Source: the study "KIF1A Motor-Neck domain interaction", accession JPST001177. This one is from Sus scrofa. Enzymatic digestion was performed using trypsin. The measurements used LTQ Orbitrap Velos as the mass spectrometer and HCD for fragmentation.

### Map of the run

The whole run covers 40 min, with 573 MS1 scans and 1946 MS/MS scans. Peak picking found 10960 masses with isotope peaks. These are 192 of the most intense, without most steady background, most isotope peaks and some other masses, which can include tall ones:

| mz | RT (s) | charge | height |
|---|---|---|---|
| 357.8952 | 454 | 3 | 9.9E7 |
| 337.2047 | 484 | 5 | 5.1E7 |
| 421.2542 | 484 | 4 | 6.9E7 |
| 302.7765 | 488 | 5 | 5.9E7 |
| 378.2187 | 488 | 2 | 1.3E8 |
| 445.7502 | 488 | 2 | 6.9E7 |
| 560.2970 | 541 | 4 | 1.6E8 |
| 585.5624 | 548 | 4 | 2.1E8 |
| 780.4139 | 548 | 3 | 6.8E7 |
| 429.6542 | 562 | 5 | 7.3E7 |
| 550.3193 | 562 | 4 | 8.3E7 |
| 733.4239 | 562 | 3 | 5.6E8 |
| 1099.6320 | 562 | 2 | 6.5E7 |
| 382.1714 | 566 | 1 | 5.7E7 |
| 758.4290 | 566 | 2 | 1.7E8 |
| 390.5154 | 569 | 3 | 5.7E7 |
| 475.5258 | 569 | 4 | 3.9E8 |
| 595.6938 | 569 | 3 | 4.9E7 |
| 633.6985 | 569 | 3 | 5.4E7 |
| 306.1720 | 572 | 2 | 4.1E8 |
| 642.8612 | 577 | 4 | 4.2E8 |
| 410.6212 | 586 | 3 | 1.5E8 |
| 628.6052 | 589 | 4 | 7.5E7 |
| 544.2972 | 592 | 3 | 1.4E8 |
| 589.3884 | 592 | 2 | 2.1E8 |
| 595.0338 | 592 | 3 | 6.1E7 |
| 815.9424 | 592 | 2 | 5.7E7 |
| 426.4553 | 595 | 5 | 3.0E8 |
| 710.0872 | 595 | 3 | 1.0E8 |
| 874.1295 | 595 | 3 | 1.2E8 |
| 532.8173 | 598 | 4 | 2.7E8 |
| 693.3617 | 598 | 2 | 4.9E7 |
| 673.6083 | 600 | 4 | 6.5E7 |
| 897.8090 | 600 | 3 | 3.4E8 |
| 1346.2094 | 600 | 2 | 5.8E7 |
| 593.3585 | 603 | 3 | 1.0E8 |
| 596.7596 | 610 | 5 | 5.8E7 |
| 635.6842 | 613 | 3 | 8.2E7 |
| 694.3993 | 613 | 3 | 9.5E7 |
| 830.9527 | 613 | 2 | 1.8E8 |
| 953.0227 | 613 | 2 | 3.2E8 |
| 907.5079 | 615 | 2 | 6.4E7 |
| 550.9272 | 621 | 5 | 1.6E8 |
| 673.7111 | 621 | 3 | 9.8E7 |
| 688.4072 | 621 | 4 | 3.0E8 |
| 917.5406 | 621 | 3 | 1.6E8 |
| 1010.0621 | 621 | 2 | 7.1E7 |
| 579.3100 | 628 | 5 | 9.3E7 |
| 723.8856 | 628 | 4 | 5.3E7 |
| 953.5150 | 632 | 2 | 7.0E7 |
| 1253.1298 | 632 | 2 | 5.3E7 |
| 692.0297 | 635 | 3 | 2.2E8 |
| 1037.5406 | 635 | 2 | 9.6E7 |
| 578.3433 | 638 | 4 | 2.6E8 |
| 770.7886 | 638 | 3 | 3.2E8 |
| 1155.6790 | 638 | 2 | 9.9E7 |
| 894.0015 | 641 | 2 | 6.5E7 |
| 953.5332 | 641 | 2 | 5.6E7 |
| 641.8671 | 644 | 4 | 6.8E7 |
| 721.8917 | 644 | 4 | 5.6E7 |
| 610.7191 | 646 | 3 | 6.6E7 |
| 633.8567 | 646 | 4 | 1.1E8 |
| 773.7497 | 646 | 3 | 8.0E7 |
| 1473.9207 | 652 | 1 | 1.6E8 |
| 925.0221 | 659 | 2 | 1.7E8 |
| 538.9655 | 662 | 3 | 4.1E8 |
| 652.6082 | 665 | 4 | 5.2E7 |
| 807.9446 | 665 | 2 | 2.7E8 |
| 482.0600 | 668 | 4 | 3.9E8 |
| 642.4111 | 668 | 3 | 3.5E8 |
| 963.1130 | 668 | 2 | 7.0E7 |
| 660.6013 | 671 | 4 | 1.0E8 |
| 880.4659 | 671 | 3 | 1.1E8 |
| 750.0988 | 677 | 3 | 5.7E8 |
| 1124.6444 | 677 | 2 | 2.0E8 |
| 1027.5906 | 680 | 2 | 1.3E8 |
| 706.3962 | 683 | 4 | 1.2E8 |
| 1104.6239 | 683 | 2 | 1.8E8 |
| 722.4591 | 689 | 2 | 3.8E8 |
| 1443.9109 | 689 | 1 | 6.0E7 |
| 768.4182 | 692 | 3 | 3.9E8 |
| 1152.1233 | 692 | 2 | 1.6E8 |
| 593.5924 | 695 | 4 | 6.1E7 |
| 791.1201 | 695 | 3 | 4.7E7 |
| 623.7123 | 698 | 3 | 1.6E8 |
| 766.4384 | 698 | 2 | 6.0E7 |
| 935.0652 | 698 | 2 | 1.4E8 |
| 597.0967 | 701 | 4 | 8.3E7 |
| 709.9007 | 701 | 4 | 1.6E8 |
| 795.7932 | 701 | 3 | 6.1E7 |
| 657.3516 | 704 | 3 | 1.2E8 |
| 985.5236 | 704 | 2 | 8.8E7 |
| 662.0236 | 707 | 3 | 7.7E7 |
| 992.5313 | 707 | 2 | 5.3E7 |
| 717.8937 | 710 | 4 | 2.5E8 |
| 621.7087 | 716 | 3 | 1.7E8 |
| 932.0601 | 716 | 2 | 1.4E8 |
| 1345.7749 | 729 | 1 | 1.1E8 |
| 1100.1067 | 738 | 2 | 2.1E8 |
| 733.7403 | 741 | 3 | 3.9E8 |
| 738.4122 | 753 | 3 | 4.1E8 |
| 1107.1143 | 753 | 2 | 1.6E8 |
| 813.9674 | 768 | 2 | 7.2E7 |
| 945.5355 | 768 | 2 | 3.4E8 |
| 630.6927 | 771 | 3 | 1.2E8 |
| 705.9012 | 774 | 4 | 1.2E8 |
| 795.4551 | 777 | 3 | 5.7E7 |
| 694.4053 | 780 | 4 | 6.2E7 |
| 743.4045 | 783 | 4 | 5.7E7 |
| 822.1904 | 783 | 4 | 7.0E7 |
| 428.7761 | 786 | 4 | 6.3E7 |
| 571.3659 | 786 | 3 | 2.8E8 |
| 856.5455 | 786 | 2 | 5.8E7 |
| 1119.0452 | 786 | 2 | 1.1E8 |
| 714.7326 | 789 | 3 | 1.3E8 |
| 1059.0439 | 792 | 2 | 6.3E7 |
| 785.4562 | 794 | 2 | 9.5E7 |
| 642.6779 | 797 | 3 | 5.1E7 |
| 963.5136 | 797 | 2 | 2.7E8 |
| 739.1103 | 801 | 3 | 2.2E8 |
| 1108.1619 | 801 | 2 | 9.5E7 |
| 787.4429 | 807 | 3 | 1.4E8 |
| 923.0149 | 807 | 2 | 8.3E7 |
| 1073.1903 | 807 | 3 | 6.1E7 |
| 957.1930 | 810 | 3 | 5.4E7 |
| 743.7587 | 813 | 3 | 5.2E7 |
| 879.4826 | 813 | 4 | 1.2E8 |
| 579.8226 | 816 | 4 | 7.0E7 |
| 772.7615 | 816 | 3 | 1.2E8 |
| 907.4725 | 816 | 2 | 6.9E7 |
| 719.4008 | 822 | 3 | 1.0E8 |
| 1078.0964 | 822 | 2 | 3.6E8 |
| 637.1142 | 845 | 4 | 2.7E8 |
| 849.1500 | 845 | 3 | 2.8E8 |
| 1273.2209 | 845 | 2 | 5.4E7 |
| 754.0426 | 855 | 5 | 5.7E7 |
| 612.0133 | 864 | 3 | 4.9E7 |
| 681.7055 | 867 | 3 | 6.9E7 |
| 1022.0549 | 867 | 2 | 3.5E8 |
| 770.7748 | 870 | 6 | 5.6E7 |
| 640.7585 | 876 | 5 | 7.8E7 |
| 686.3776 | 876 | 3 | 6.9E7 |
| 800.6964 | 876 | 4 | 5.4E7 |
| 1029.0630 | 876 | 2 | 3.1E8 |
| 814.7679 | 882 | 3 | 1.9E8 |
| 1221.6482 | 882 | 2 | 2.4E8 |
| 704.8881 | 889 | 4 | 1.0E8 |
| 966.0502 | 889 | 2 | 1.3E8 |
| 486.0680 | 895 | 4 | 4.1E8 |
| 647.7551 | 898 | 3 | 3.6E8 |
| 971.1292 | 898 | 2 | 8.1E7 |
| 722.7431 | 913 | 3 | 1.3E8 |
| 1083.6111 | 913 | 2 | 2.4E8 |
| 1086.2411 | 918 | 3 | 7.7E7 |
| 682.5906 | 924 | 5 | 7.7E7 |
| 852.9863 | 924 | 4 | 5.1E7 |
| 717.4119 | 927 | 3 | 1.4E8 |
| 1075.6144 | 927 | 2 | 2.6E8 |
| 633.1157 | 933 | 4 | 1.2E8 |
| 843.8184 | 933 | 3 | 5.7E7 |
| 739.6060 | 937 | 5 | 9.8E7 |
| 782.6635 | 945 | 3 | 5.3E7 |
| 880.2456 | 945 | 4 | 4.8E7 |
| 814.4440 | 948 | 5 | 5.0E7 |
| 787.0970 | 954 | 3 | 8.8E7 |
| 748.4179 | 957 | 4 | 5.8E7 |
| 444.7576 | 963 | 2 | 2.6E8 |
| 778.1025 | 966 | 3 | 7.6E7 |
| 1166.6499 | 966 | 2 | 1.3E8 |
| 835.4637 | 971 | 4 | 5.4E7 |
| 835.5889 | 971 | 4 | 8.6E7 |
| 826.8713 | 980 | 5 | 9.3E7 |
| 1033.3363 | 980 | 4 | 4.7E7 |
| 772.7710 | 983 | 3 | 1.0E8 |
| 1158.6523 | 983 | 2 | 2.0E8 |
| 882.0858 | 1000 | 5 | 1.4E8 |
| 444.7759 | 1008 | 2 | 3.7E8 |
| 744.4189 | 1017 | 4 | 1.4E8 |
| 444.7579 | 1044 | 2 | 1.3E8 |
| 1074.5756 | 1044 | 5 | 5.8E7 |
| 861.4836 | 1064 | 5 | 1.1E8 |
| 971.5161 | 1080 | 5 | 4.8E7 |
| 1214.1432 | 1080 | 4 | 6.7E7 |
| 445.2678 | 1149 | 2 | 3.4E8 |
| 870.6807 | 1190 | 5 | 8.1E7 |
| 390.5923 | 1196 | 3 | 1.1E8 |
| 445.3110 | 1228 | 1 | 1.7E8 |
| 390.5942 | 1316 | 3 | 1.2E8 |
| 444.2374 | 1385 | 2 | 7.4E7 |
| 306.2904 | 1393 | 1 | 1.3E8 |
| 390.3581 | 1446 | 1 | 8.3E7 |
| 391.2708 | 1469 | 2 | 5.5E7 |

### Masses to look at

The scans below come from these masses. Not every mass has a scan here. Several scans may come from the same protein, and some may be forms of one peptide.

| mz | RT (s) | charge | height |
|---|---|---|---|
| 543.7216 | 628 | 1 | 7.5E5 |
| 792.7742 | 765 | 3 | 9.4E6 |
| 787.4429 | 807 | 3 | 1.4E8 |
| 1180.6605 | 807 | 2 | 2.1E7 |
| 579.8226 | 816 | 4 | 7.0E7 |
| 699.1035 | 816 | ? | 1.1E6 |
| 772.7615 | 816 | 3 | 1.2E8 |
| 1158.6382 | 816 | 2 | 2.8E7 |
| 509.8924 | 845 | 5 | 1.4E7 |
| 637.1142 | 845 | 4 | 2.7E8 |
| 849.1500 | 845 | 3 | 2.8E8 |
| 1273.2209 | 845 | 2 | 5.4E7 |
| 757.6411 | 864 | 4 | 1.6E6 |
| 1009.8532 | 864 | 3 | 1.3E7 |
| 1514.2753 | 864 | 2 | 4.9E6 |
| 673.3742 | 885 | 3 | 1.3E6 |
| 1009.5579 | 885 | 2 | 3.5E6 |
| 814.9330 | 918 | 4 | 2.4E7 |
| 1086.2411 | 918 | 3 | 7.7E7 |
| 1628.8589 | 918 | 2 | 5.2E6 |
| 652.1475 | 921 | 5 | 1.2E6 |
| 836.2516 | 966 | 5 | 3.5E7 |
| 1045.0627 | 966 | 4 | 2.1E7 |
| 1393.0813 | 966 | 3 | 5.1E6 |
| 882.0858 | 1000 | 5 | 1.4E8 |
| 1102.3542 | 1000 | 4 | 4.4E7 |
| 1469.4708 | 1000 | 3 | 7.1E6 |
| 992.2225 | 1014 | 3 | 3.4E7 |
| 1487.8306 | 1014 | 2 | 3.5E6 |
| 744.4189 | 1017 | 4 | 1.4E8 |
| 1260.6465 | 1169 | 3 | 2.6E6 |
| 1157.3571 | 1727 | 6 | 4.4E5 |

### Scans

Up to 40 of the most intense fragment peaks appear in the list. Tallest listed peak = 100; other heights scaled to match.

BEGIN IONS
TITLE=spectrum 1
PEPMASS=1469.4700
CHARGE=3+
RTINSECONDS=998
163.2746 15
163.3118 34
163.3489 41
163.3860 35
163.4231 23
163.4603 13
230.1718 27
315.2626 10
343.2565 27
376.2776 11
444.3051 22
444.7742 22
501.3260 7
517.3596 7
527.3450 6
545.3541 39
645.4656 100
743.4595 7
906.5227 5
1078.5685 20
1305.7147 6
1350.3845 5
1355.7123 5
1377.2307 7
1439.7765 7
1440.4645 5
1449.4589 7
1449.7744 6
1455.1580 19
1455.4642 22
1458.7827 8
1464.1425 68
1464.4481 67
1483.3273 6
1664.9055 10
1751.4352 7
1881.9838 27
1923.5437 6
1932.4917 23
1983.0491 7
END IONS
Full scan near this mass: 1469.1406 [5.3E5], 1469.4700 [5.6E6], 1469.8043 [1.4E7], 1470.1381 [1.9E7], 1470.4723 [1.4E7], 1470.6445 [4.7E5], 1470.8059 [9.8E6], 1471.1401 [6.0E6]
Interpreted peaks: 376.2776 -> y_1 +K[+229.1629] | 645.4656 -> y_3 +LR | 1664.9055 -> y_28^2 | 343.2565 -> b_1 +[+229.1629]-L | 444.3051 -> b_2 +T | 545.3541 -> b_3 +T | 743.4595 -> b_5 +PT | 906.5227 -> b_6 +Y | 1078.5685 -> b_8 +GD | 527.3450 -> b_3-H2O | 315.2626 -> a_1 | 517.3596 -> a_3 | 230.1718 -> intact tag
Peptide candidates:
1. [+229.1629]-LTTPTYGDLNHLVSATMSGVTTC[+57.0215]LRFPGQLNADLRK[+229.1629]: probable

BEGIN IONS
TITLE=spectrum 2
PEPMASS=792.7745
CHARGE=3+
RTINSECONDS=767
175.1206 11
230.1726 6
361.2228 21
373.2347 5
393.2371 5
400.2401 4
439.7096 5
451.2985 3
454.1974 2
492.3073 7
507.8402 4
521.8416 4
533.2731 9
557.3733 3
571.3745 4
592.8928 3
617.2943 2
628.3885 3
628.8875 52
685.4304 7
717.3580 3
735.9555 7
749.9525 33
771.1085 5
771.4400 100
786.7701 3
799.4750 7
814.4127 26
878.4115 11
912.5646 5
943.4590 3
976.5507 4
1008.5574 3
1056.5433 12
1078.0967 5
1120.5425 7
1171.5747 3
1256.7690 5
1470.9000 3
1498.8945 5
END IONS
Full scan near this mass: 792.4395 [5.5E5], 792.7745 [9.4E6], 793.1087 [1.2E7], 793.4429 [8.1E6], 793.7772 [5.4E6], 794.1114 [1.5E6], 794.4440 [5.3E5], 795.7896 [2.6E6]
Interpreted peaks: 175.1206 -> y_1 +R | 361.2228 -> y_3 +SV | 878.4115 -> y_8 | 439.7096 -> y_8^2 | 1120.5425 -> y_10 +LE | 393.2371 -> b_1 +[+229.1629]-Y | 492.3073 -> b_2 +V | 373.2347 -> b_4^2 +PR | 521.8416 -> b_7^2 +AIL | 571.3745 -> b_8^2 +V | 1256.7690 -> b_9 +D | 628.8875 -> b_9^2 | 685.4304 -> b_10^2 +L | 1498.8945 -> b_11 +E | 749.9525 -> b_11^2 | 717.3580 -> y_7-CH4SO | 814.4127 -> y_8-CH4SO | 943.4590 -> y_9-CH4SO | 1056.5433 -> y_10-CH4SO | 1171.5747 -> y_11-CH4SO | 799.4750 -> b_5-NH3 | 400.2401 -> b_5-NH3^2 | 912.5646 -> b_6-NH3 | 1470.9000 -> a_11 | 771.4400 -> prec-CH4SO^3 | 786.7701 -> prec-H2O^3 | 230.1726 -> intact tag
Peptide candidates:
1. [+229.1629]-YVPRAILVDLEPGTM[+15.9949]DSVR: favoured
2. [+229.1629]-YVPRAILVDLEP[+15.9949]GTMDSVR: outside chance
These differ only in where the modification sits.

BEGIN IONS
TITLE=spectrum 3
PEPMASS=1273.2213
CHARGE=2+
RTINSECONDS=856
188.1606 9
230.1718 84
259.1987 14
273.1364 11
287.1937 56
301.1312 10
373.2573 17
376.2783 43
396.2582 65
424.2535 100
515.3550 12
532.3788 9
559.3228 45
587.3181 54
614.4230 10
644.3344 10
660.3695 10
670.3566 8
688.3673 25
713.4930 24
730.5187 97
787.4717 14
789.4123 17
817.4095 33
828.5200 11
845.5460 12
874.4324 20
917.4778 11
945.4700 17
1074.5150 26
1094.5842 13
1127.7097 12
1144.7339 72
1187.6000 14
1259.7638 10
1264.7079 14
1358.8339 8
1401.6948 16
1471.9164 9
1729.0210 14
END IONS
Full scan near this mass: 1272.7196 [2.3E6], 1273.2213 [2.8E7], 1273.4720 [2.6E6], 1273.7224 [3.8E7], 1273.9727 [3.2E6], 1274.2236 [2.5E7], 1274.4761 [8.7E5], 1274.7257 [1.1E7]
Interpreted peaks: 376.2783 -> y_1 +K[+229.1629] | 532.3788 -> y_2 +R | 730.5187 -> y_4 +VV | 845.5460 -> y_5 +D | 1144.7339 -> y_8 +SVL | 1259.7638 -> y_9 +D | 1358.8339 -> y_10 +V | 1471.9164 -> y_11 +L | 1729.0210 -> y_14 +GAE | 287.1937 -> b_1 +[+229.1629]-G | 424.2535 -> b_2 +H | 587.3181 -> b_3 +Y | 688.3673 -> b_4 +T | 817.4095 -> b_5 +E | 874.4324 -> b_6 +G | 945.4700 -> b_7 +A | 1074.5150 -> b_8 +E | 1187.6000 -> b_9 +L | 1401.6948 -> b_11 +VD | 515.3550 -> y_2-NH3 | 614.4230 -> y_3-NH3 | 713.4930 -> y_4-NH3 | 828.5200 -> y_5-NH3 | 1127.7097 -> y_8-NH3 | 670.3566 -> b_4-H2O | 259.1987 -> a_1 | 396.2582 -> a_2 | 559.3228 -> a_3 | 660.3695 -> a_4 | 789.4123 -> a_5 | 917.4778 -> a_7 | 1264.7079 -> prec-NH3^2 | 273.1364 -> int HY-CO | 301.1312 -> int HY | 230.1718 -> intact tag
Peptide candidates:
1. [+229.1629]-GHYTEGAELVDSVLDVVRK[+229.1629]: secure

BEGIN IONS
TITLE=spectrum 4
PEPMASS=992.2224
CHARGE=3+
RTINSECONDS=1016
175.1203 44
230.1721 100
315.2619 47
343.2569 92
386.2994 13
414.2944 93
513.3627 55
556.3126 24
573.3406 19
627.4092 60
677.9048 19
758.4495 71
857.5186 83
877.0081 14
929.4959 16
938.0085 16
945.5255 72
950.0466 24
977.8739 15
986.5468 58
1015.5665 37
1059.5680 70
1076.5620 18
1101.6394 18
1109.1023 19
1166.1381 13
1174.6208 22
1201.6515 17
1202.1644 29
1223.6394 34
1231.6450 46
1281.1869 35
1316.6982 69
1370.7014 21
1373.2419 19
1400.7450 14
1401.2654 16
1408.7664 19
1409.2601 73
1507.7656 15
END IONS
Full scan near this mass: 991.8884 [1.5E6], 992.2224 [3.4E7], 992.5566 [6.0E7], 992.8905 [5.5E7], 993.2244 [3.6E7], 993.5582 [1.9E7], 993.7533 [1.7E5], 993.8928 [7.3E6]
Interpreted peaks: 175.1203 -> y_1 +R | 573.3406 -> y_5 | 945.5255 -> y_9 | 1076.5620 -> y_10 +M | 1223.6394 -> y_11 +F | 1370.7014 -> y_12 +F | 1507.7656 -> y_13 +H | 1059.5680 -> y_18^2 | 1109.1023 -> y_19^2 +V | 1174.6208 -> y_20^2 +M | 1231.6450 -> y_21^2 +N | 1281.1869 -> y_22^2 +V | 1316.6982 -> y_23^2 +A | 343.2569 -> b_1 +[+229.1629]-L | 414.2944 -> b_2 +A | 513.3627 -> b_3 +V | 627.4092 -> b_4 +N | 758.4495 -> b_5 +M | 857.5186 -> b_6 +V | 1101.6394 -> b_8 +PF | 677.9048 -> b_10^2 +PR | 950.0466 -> b_14^2 | 1015.5665 -> b_15^2 +M | 1166.1381 -> b_18^2 +PGF | 1201.6515 -> b_19^2 +A | 556.3126 -> y_5-NH3 | 315.2619 -> a_1 | 386.2994 -> a_2 | 986.5468 -> prec-NH3^3 | 230.1721 -> intact tag
Peptide candidates:
1. [+229.1629]-LAVNMVPFPRLHFFMPGFAPLTSR: secure

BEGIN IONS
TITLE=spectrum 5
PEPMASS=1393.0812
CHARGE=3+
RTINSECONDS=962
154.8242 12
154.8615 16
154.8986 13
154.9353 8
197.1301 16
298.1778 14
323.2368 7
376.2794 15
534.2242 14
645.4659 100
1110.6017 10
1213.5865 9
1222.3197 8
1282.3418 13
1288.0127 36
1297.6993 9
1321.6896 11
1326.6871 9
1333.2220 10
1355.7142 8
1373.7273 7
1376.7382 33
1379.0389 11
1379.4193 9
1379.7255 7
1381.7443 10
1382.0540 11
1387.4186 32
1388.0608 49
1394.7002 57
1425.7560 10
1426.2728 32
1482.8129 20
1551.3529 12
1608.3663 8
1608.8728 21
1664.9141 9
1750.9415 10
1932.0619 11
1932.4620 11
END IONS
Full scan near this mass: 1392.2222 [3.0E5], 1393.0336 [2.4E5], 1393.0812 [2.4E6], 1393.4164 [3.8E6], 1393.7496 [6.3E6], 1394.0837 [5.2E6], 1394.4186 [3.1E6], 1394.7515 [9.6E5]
Against scan 1, this peptide measures about 229.17 Da lighter. Shared peaks include that scan's y_1, y_3 and y_28^2.
Interpreted peaks: 376.2794 -> y_1 +K[+229.1629] | 645.4659 -> y_3 +LR | 323.2368 -> y_3^2 | 1297.6993 -> y_21^2 | 1333.2220 -> y_22^2 +A | 1376.7382 -> y_23^2 +S | 1426.2728 -> y_24^2 +V | 1482.8129 -> y_25^2 +L | 1551.3529 -> y_26^2 +H | 1608.3663 -> y_27^2 +N | 1664.9141 -> y_28^2 +L | 1750.9415 -> y_30^2 +GD | 1288.0127 -> y_33^3 +PTY | 1321.6896 -> y_34^3 +T | 1213.5865 -> b_11 | 1326.6871 -> b_12 +L | 1425.7560 -> b_13 +V | 197.1301 -> b_2-H2O | 298.1778 -> b_3-H2O | 534.2242 -> int PTYGD | 1608.8728 -> y_27^2 iso1
Peptide candidates:
1. LTTPTYGDLNHLVSATMSGVTTC[+57.0215]LRFPGQLNADLRK[+229.1629]: probable

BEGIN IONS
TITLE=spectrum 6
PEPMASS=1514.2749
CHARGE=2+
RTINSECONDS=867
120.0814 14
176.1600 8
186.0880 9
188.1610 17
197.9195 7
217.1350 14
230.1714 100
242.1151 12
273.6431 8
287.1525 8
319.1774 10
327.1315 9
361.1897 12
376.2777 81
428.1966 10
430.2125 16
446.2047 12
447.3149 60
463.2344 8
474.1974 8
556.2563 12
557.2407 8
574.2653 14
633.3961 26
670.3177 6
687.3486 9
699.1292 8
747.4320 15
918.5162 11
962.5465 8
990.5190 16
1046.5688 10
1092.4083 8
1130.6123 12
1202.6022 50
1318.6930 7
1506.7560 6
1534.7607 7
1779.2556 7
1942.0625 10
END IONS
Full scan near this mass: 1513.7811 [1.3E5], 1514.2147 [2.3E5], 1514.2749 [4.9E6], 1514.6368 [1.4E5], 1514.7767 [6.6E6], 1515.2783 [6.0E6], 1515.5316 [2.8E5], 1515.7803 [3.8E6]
Interpreted peaks: 376.2777 -> y_1 +K[+229.1629] | 447.3149 -> y_2 +A | 633.3961 -> y_3 +W | 747.4320 -> y_4 +N | 918.5162 -> y_6 +GN | 1046.5688 -> y_8 +GA | 1318.6930 -> y_11 +GQS | 242.1151 -> b_3 +SGP | 446.2047 -> b_5 +FG | 574.2653 -> b_6 +Q | 687.3486 -> b_7 +I | 990.5190 -> b_9 +FR | 1202.6022 -> b_11 +PD | 428.1966 -> b_5-H2O | 556.2563 -> b_6-H2O | 557.2407 -> b_6-NH3 | 670.3177 -> b_7-NH3 | 186.0880 -> int GQ | 327.1315 -> int PDN | 361.1897 -> int NFV | 430.2125 -> int PFGQ | 474.1974 -> int PDNF | 120.0814 -> immonium F | 230.1714 -> intact tag
Peptide candidates:
1. SGPFGQIFRPDNFVFGQSGAGNNWAK[+229.1629]: secure

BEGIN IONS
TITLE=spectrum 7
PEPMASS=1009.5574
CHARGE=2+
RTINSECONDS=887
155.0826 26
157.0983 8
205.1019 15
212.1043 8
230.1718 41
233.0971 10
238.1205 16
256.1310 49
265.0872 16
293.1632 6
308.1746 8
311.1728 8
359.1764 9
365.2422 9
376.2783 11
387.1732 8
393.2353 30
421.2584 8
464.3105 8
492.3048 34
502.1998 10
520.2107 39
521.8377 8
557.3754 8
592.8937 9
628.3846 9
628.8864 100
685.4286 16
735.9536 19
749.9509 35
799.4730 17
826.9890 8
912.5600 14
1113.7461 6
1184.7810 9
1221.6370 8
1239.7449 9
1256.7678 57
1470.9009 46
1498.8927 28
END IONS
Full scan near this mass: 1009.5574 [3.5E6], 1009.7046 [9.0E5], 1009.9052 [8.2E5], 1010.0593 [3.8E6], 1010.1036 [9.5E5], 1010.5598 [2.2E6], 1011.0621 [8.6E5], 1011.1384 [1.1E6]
Interpreted peaks: 265.0872 -> y_2 +MD | 520.2107 -> y_5 +PGT | 393.2353 -> b_1 +[+229.1629]-Y | 492.3048 -> b_2 +V | 1256.7678 -> b_9 | 628.8864 -> b_9^2 | 685.4286 -> b_10^2 +L | 1498.8927 -> b_11 +E | 749.9509 -> b_11^2 | 826.9890 -> b_13^2 +PG | 502.1998 -> y_5-H2O | 799.4730 -> b_5-NH3 | 912.5600 -> b_6-NH3 | 1239.7449 -> b_9-NH3 | 365.2422 -> a_1 | 464.3105 -> a_2 | 1470.9009 -> a_11 | 155.0826 -> int PG | 205.1019 -> int TM-CO | 233.0971 -> int TM | 238.1205 -> int PGT-H2O | 256.1310 -> int PGT | 387.1732 -> int PGTM | 230.1718 -> intact tag
Peptide candidates:
1. [+229.1629]-YVPRAILVDLEPGTMD: probable

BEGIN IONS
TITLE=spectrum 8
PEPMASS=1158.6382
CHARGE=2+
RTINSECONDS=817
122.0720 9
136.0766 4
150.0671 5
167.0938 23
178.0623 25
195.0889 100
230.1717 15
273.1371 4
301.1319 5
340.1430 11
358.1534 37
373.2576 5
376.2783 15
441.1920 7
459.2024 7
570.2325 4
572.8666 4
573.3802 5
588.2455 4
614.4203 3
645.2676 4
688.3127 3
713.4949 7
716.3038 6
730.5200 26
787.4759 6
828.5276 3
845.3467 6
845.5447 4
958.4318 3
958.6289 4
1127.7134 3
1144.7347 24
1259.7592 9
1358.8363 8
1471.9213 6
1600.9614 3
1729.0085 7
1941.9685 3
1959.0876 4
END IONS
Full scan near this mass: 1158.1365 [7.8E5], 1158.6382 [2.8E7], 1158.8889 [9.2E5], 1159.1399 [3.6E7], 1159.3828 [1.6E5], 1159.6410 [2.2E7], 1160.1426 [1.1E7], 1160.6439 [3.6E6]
Relative to scan 3, this peptide measures about 229.17 Da lighter. Shared peaks include that scan's y_1, y_4, y_5, y_8, y_9, y_10, y_11 and y_14. Shifted by that mass: that scan's b_2 to 195.0889, b_3 to 358.1534, b_4 to 459.2024, b_5 to 588.2455, b_6 to 645.2676.
Interpreted peaks: 376.2783 -> y_1 +K[+229.1629] | 730.5200 -> y_4 +VVR | 845.5447 -> y_5 +D | 958.6289 -> y_6 +L | 1144.7347 -> y_8 +SV | 1259.7592 -> y_9 +D | 1358.8363 -> y_10 +V | 1471.9213 -> y_11 +L | 1600.9614 -> y_12 +E | 1729.0085 -> y_14 +GA | 195.0889 -> b_2 +GH | 358.1534 -> b_3 +Y | 459.2024 -> b_4 +T | 588.2455 -> b_5 +E | 645.2676 -> b_6 +G | 716.3038 -> b_7 +A | 845.3467 -> b_8 +E | 958.4318 -> b_9 +L | 614.4203 -> y_3-NH3 | 713.4949 -> y_4-NH3 | 828.5276 -> y_5-NH3 | 1127.7134 -> y_8-NH3 | 340.1430 -> b_3-H2O | 441.1920 -> b_4-H2O | 570.2325 -> b_5-H2O | 167.0938 -> a_2 | 688.3127 -> a_7 | 273.1371 -> int HY-CO | 301.1319 -> int HY | 136.0766 -> immonium Y | 230.1717 -> intact tag
Peptide candidates:
1. GHYTEGAELVDSVLDVVRK[+229.1629]: secure

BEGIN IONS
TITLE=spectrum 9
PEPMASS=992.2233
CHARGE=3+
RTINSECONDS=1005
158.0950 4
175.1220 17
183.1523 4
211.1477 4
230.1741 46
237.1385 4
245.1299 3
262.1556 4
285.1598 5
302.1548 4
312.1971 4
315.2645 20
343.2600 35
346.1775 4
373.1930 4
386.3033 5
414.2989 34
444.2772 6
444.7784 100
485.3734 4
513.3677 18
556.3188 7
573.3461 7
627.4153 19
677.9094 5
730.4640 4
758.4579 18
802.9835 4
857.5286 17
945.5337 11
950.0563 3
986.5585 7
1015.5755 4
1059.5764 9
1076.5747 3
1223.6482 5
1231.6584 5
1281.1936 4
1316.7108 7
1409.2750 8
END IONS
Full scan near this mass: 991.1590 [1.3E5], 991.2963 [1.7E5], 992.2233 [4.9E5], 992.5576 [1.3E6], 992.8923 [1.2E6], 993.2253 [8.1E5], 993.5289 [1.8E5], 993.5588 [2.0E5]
The same precursor as scan 4 and at about the same time. The peaks in common include that scan's y_5, y_9, y_10, y_11, y_18^2, y_21^2, y_22^2 and y_23^2.
Interpreted peaks: 175.1220 -> y_1 +R | 262.1556 -> y_2 +S | 573.3461 -> y_5 +PLT | 945.5337 -> y_9 | 1076.5747 -> y_10 +M | 1223.6482 -> y_11 +F | 1059.5764 -> y_18^2 | 1231.6584 -> y_21^2 +NMV | 1281.1936 -> y_22^2 +V | 1316.7108 -> y_23^2 +A | 343.2600 -> b_1 +[+229.1629]-L | 414.2989 -> b_2 +A | 513.3677 -> b_3 +V | 627.4153 -> b_4 +N | 758.4579 -> b_5 +M | 857.5286 -> b_6 +V | 677.9094 -> b_10^2 | 802.9835 -> b_12^2 +LH | 950.0563 -> b_14^2 +FF | 1015.5755 -> b_15^2 +M | 158.0950 -> y_1-NH3 | 245.1299 -> y_2-NH3 | 346.1775 -> y_3-NH3 | 556.3188 -> y_5-NH3 | 315.2645 -> a_1 | 386.3033 -> a_2 | 485.3734 -> a_3 | 730.4640 -> a_5 | 986.5585 -> prec-NH3^3 | 183.1523 -> int PL-CO | 211.1477 -> int PL | 285.1598 -> int AVN | 302.1548 -> int PGF | 312.1971 -> int PLT | 373.1930 -> int PGFA | 230.1741 -> intact tag
Peptide candidates:
1. [+229.1629]-LAVNMVPFPRLHFFMPGFAPLTSR: secure

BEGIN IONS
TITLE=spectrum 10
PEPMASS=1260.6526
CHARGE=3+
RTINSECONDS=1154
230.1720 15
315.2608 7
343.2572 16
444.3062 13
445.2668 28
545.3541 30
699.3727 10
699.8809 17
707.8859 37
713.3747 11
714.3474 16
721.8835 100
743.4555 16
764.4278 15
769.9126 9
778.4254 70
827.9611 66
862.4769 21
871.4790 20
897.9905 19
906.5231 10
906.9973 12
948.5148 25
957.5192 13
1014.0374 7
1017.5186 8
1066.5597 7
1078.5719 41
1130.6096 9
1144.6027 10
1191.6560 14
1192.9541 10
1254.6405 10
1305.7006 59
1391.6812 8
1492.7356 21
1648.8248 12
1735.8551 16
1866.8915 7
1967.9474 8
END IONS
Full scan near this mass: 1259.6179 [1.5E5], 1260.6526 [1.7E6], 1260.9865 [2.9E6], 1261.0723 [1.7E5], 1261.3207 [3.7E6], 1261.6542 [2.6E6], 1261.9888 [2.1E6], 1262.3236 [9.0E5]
Compared with scan 1, this peptide measures about 626.45 Da lighter. The peaks in common include scan 1's b_1, b_2, b_3, b_5, b_6 and b_8.
Interpreted peaks: 714.3474 -> y_7 | 1017.5186 -> y_9 +RF | 1130.6096 -> y_10 +L | 1391.6812 -> y_12 +TC[+57.0215] | 1492.7356 -> y_13 +T | 1648.8248 -> y_15 +GV | 1735.8551 -> y_16 +S | 1866.8915 -> y_17 +M | 1967.9474 -> y_18 +T | 343.2572 -> b_1 +[+229.1629]-L | 444.3062 -> b_2 +T | 545.3541 -> b_3 +T | 743.4555 -> b_5 +PT | 906.5231 -> b_6 +Y | 1078.5719 -> b_8 +GD | 1191.6560 -> b_9 +L | 1305.7006 -> b_10 +N | 721.8835 -> b_11^2 +H | 778.4254 -> b_12^2 +L | 827.9611 -> b_13^2 +V | 871.4790 -> b_14^2 +S | 906.9973 -> b_15^2 +A | 957.5192 -> b_16^2 +T | 1066.5597 -> b_18^2 +MS | 1144.6027 -> b_20^2 +GV | 713.3747 -> b_11-NH3^2 | 769.9126 -> b_12-NH3^2 | 862.4769 -> b_14-H2O^2 | 897.9905 -> b_15-H2O^2 | 948.5148 -> b_16-H2O^2 | 1014.0374 -> b_17-H2O^2 | 315.2608 -> a_1 | 1254.6405 -> prec-H2O^3 | 230.1720 -> intact tag
Peptide candidates:
1. [+229.1629]-LTTPTYGDLNHLVSATMSGVTTC[+57.0215]LRFPGQLNAD: secure

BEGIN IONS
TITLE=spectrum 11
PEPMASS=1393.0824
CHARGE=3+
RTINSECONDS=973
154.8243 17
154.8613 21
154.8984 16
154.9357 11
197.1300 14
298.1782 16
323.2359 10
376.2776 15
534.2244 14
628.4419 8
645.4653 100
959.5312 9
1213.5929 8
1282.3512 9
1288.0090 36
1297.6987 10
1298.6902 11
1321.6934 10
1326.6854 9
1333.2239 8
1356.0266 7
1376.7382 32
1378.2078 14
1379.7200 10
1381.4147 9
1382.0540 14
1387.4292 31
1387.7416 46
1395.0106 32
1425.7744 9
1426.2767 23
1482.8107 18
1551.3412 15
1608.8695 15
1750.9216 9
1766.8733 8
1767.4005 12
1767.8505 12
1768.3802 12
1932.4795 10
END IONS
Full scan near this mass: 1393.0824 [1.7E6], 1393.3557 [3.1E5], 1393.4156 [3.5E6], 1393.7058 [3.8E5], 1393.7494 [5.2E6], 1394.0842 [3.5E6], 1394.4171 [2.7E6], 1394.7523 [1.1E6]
The same precursor as scan 5 and at about the same time. Recurring here: scan 5's y_22^2, y_23^2, y_24^2, y_25^2, y_26^2, y_30^2, y_33^3 and y_34^3.
Interpreted peaks: 376.2776 -> y_1 +K[+229.1629] | 645.4653 -> y_3 +LR | 323.2359 -> y_3^2 | 1297.6987 -> y_21^2 | 1333.2239 -> y_22^2 +A | 1376.7382 -> y_23^2 +S | 1426.2767 -> y_24^2 +V | 1482.8107 -> y_25^2 +L | 1551.3412 -> y_26^2 +H | 1750.9216 -> y_30^2 | 1288.0090 -> y_33^3 +PTY | 1321.6934 -> y_34^3 +T | 1213.5929 -> b_11 | 1326.6854 -> b_12 +L | 1766.8733 -> b_33^2 | 628.4419 -> y_3-NH3 | 197.1300 -> b_2-H2O | 298.1782 -> b_3-H2O | 1298.6902 -> a_12 | 534.2244 -> int PTYGD
Peptide candidates:
1. LTTPTYGDLNHLVSATMSGVTTC[+57.0215]LRFPGQLNADLRK[+229.1629]: probable

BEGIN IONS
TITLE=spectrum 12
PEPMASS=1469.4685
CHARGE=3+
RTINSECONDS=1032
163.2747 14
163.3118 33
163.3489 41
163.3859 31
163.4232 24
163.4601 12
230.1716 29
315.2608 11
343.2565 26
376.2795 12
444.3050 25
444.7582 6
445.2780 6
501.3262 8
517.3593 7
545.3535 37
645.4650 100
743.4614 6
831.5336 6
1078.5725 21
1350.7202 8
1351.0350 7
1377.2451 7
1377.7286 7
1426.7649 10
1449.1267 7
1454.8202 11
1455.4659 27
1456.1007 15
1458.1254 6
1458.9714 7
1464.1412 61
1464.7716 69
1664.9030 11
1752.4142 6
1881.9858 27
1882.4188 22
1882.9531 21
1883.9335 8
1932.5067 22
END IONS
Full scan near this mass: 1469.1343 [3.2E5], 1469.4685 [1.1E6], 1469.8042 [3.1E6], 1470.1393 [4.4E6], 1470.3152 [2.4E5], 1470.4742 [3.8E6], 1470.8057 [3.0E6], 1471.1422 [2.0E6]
The same precursor as scan 1. Recurring here: scan 1's b_1, b_2, b_3, b_5, b_8, y_1, y_3 and y_28^2.
Interpreted peaks: 376.2795 -> y_1 +K[+229.1629] | 645.4650 -> y_3 +LR | 831.5336 -> y_5 +AD | 1664.9030 -> y_28^2 | 343.2565 -> b_1 +[+229.1629]-L | 444.3050 -> b_2 +T | 545.3535 -> b_3 +T | 743.4614 -> b_5 +PT | 1078.5725 -> b_8 +YGD | 315.2608 -> a_1 | 517.3593 -> a_3 | 230.1716 -> intact tag
Peptide candidates:
1. [+229.1629]-LTTPTYGDLNHLVSATMSGVTTC[+57.0215]LRFPGQLNADLRK[+229.1629]: probable

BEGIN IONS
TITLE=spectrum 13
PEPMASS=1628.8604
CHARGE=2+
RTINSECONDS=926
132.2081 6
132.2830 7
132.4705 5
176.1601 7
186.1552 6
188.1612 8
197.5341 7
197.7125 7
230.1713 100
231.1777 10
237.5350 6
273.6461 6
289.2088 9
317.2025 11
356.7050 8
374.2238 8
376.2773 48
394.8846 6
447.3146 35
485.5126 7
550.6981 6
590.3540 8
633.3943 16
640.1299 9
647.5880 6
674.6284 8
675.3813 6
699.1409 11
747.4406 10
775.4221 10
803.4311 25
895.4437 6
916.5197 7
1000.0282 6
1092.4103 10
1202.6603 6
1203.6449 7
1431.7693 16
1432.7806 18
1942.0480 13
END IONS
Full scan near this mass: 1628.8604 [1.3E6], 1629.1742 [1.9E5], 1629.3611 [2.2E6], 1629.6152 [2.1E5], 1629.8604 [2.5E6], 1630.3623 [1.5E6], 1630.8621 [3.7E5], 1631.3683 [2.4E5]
Relative to scan 6, the neutral mass is about 229.17 Da heavier. The peaks in common include that scan's y_1, y_2, y_3 and y_4. Shifted by that mass: scan 6's b_6 to 803.4311, b_7 to 916.5197, b_11 to 1431.7693.
Interpreted peaks: 376.2773 -> y_1 +K[+229.1629] | 447.3146 -> y_2 +A | 633.3943 -> y_3 +W | 747.4406 -> y_4 +N | 317.2025 -> b_1 +[+229.1629]-S | 374.2238 -> b_2 +G | 803.4311 -> b_6 | 916.5197 -> b_7 +I | 1431.7693 -> b_11 | 1202.6603 -> b_9-NH3 | 289.2088 -> a_1 | 230.1713 -> intact tag | 1432.7806 -> b_11 iso1
Peptide candidates:
1. [+229.1629]-SGPFGQIFRPDNFVFGQSGAGNNWAK[+229.1629]: probable

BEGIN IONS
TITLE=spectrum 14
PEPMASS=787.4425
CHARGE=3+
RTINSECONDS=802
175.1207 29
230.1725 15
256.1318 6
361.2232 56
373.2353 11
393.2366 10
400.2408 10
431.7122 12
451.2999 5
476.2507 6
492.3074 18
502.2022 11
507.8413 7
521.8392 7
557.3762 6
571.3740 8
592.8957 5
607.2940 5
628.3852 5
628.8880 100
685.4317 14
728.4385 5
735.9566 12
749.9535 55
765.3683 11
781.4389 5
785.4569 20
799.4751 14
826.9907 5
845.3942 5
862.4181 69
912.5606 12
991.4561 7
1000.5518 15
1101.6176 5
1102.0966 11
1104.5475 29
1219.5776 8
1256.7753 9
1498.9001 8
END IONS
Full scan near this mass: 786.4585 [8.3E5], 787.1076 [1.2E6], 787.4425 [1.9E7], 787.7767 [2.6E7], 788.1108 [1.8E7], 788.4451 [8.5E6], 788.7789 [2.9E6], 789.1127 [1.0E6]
Relative to scan 7, this peptide measures about 342.21 Da heavier. Shared peaks include that scan's b_1, b_2, b_9, b_9^2, b_10^2, b_11, b_11^2 and b_13^2. Shifted by that mass: scan 7's y_2 to 607.2940 (y_5 here), y_5 to 862.4181 (y_8 here).
Interpreted peaks: 175.1207 -> y_1 +R | 361.2232 -> y_3 +SV | 476.2507 -> y_4 +D | 607.2940 -> y_5 +M | 765.3683 -> y_7 +GT | 862.4181 -> y_8 +P | 431.7122 -> y_8^2 | 991.4561 -> y_9 +E | 1104.5475 -> y_10 +L | 1219.5776 -> y_11 +D | 393.2366 -> b_1 +[+229.1629]-Y | 492.3074 -> b_2 +V | 373.2353 -> b_4^2 +PR | 521.8392 -> b_7^2 +AIL | 571.3740 -> b_8^2 +V | 1256.7753 -> b_9 +D | 628.8880 -> b_9^2 | 685.4317 -> b_10^2 +L | 1498.9001 -> b_11 +E | 749.9535 -> b_11^2 | 826.9907 -> b_13^2 +PG | 1000.5518 -> b_16^2 +TMD | 845.3942 -> y_8-NH3 | 728.4385 -> b_4-NH3 | 799.4751 -> b_5-NH3 | 400.2408 -> b_5-NH3^2 | 912.5606 -> b_6-NH3 | 781.4389 -> prec-H2O^3 | 256.1318 -> int PGT | 502.2022 -> int PGTMD | 230.1725 -> intact tag
Peptide candidates:
1. [+229.1629]-YVPRAILVDLEPGTMDSVR: secure

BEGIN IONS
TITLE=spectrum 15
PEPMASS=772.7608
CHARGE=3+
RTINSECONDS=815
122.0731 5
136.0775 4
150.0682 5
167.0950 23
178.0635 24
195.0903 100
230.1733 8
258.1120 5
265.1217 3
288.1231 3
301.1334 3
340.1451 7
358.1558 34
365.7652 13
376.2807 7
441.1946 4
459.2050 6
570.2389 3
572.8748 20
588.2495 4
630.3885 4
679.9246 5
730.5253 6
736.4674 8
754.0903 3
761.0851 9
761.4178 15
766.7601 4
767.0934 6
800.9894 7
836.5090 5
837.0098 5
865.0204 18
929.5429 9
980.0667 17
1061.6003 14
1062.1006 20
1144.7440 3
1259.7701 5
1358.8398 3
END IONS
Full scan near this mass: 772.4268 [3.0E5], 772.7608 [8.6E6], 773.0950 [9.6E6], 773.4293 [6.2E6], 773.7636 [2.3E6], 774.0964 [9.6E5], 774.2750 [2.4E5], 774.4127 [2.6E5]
The same neutral mass as scan 8, in a different charge state and at about the same time. Recurring here: that scan's b_3, b_4, b_5, y_1, y_4, y_8, y_9 and y_10.
Interpreted peaks: 376.2807 -> y_1 +K[+229.1629] | 730.5253 -> y_4 +VVR | 365.7652 -> y_4^2 | 1144.7440 -> y_8 | 572.8748 -> y_8^2 | 1259.7701 -> y_9 +D | 630.3885 -> y_9^2 | 1358.8398 -> y_10 +V | 679.9246 -> y_10^2 | 736.4674 -> y_11^2 +L | 800.9894 -> y_12^2 +E | 836.5090 -> y_13^2 +A | 865.0204 -> y_14^2 +G | 929.5429 -> y_15^2 +E | 980.0667 -> y_16^2 +T | 1061.6003 -> y_17^2 +Y | 195.0903 -> b_2 +GH | 358.1558 -> b_3 +Y | 459.2050 -> b_4 +T | 588.2495 -> b_5 +E | 340.1451 -> b_3-H2O | 441.1946 -> b_4-H2O | 570.2389 -> b_5-H2O | 167.0950 -> a_2 | 766.7601 -> prec-H2O^3 | 767.0934 -> prec-NH3^3 | 258.1120 -> int EGA | 265.1217 -> int YT | 288.1231 -> int TEG | 301.1334 -> int HY | 136.0775 -> immonium Y | 230.1733 -> intact tag | 837.0098 -> y_13^2 iso1 | 1062.1006 -> y_17^2 iso1
Peptide candidates:
1. GHYTEGAELVDSVLDVVRK[+229.1629]: secure

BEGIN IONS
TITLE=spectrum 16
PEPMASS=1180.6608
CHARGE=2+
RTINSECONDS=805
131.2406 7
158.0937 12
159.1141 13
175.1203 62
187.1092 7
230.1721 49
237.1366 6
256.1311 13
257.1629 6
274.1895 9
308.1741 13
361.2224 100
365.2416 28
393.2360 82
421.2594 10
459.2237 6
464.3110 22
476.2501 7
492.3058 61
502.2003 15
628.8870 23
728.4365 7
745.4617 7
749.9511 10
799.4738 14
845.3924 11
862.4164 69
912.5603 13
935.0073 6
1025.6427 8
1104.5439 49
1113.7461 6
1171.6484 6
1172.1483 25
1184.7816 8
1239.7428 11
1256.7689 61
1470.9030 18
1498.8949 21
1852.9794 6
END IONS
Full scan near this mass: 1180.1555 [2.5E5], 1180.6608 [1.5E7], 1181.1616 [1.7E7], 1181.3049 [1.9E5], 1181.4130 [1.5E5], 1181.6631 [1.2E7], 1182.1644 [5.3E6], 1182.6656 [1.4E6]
The same neutral mass as scan 14, at another charge and at about the same time. The peaks in common include scan 14's b_9^2, b_11, b_11^2, y_1, y_3, y_4, y_8 and y_10.
Interpreted peaks: 175.1203 -> y_1 +R | 274.1895 -> y_2 +V | 361.2224 -> y_3 +S | 476.2501 -> y_4 +D | 862.4164 -> y_8 | 1104.5439 -> y_10 +LE | 935.0073 -> y_17^2 | 393.2360 -> b_1 +[+229.1629]-Y | 492.3058 -> b_2 +V | 745.4617 -> b_4 +PR | 1256.7689 -> b_9 | 628.8870 -> b_9^2 | 1498.8949 -> b_11 +LE | 749.9511 -> b_11^2 | 158.0937 -> y_1-NH3 | 257.1629 -> y_2-NH3 | 459.2237 -> y_4-NH3 | 845.3924 -> y_8-NH3 | 728.4365 -> b_4-NH3 | 799.4738 -> b_5-NH3 | 912.5603 -> b_6-NH3 | 1025.6427 -> b_7-NH3 | 1239.7428 -> b_9-NH3 | 365.2416 -> a_1 | 464.3110 -> a_2 | 1470.9030 -> a_11 | 1171.6484 -> prec-H2O^2 | 1172.1483 -> prec-NH3^2 | 159.1141 -> int SV-CO | 187.1092 -> int SV | 256.1311 -> int PGT | 502.2003 -> int PGTMD | 230.1721 -> intact tag
Peptide candidates:
1. [+229.1629]-YVPRAILVDLEPGTMDSVR: secure

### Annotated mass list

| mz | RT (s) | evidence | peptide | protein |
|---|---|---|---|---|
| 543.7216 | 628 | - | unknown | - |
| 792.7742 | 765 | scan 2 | [+229.1629]-YVPRAILVDLEPGTM[+15.9949]DSVR (site uncertain) | Tubulin beta chain (P02554) (or a close relative) |
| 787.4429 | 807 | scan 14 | [+229.1629]-YVPRAILVDLEPGTMDSVR | Tubulin beta chain (P02554) (or a close relative) |
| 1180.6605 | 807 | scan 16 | [+229.1629]-YVPRAILVDLEPGTMDSVR | Tubulin beta chain (P02554) (or a close relative) |
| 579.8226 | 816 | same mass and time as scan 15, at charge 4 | GHYTEGAELVDSVLDVVRK[+229.1629] | Tubulin beta chain (P02554) (or a close relative) |
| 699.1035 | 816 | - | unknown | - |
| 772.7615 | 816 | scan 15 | GHYTEGAELVDSVLDVVRK[+229.1629] | Tubulin beta chain (P02554) (or a close relative) |
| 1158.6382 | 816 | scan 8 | GHYTEGAELVDSVLDVVRK[+229.1629] | Tubulin beta chain (P02554) (or a close relative) |
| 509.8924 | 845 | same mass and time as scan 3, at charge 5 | [+229.1629]-GHYTEGAELVDSVLDVVRK[+229.1629] | Tubulin beta chain (P02554) (or a close relative) |
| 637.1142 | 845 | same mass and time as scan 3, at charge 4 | [+229.1629]-GHYTEGAELVDSVLDVVRK[+229.1629] | Tubulin beta chain (P02554) (or a close relative) |
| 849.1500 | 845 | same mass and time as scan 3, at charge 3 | [+229.1629]-GHYTEGAELVDSVLDVVRK[+229.1629] | Tubulin beta chain (P02554) (or a close relative) |
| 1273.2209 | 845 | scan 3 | [+229.1629]-GHYTEGAELVDSVLDVVRK[+229.1629] | Tubulin beta chain (P02554) (or a close relative) |
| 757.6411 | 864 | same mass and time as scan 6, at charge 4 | SGPFGQIFRPDNFVFGQSGAGNNWAK[+229.1629] | Tubulin beta chain (P02554) (or a close relative) |
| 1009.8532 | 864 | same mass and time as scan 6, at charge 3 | SGPFGQIFRPDNFVFGQSGAGNNWAK[+229.1629] | Tubulin beta chain (P02554) (or a close relative) |
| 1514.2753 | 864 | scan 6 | SGPFGQIFRPDNFVFGQSGAGNNWAK[+229.1629] | Tubulin beta chain (P02554) (or a close relative) |
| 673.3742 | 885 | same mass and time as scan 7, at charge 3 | [+229.1629]-YVPRAILVDLEPGTMD | Tubulin beta chain (P02554) (or a close relative) |
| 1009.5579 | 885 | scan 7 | [+229.1629]-YVPRAILVDLEPGTMD | Tubulin beta chain (P02554) (or a close relative) |
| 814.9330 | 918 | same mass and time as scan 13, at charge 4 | [+229.1629]-SGPFGQIFRPDNFVFGQSGAGNNWAK[+229.1629] | Tubulin beta chain (P02554) (or a close relative) |
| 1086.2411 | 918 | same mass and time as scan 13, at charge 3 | [+229.1629]-SGPFGQIFRPDNFVFGQSGAGNNWAK[+229.1629] | Tubulin beta chain (P02554) (or a close relative) |
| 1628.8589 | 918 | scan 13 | [+229.1629]-SGPFGQIFRPDNFVFGQSGAGNNWAK[+229.1629] | Tubulin beta chain (P02554) (or a close relative) |
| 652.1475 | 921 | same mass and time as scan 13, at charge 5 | [+229.1629]-SGPFGQIFRPDNFVFGQSGAGNNWAK[+229.1629] | Tubulin beta chain (P02554) (or a close relative) |
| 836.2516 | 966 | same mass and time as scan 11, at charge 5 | LTTPTYGDLNHLVSATMSGVTTC[+57.0215]LRFPGQLNADLRK[+229.1629] | Tubulin beta chain (P02554) (or a close relative) |
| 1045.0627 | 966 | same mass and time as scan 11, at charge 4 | LTTPTYGDLNHLVSATMSGVTTC[+57.0215]LRFPGQLNADLRK[+229.1629] | Tubulin beta chain (P02554) (or a close relative) |
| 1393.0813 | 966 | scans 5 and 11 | LTTPTYGDLNHLVSATMSGVTTC[+57.0215]LRFPGQLNADLRK[+229.1629] | Tubulin beta chain (P02554) (or a close relative) |
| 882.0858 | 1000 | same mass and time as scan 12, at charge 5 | [+229.1629]-LTTPTYGDLNHLVSATMSGVTTC[+57.0215]LRFPGQLNADLRK[+229.1629] | Tubulin beta chain (P02554) (or a close relative) |
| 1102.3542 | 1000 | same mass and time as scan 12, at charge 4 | [+229.1629]-LTTPTYGDLNHLVSATMSGVTTC[+57.0215]LRFPGQLNADLRK[+229.1629] | Tubulin beta chain (P02554) (or a close relative) |
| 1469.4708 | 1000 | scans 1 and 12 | [+229.1629]-LTTPTYGDLNHLVSATMSGVTTC[+57.0215]LRFPGQLNADLRK[+229.1629] | Tubulin beta chain (P02554) (or a close relative) |
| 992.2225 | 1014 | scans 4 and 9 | [+229.1629]-LAVNMVPFPRLHFFMPGFAPLTSR | Tubulin beta chain (P02554) (or a close relative) |
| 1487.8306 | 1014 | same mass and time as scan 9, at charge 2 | [+229.1629]-LAVNMVPFPRLHFFMPGFAPLTSR | Tubulin beta chain (P02554) (or a close relative) |
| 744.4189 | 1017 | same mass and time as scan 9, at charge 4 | [+229.1629]-LAVNMVPFPRLHFFMPGFAPLTSR | Tubulin beta chain (P02554) (or a close relative) |
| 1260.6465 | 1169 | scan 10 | [+229.1629]-LTTPTYGDLNHLVSATMSGVTTC[+57.0215]LRFPGQLNAD | Tubulin beta chain (P02554) (or a close relative) |
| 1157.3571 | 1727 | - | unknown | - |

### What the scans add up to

- Scans 1, 2, 3, 4, 5, 6, 7, 8, 9, 10, 11, 12, 13, 14, 15 and 16: 7 peptides of Tubulin beta chain (P02554). These scans cover residues 59-122 and 217-276 of its 445 residues. Each could also come from a close relative.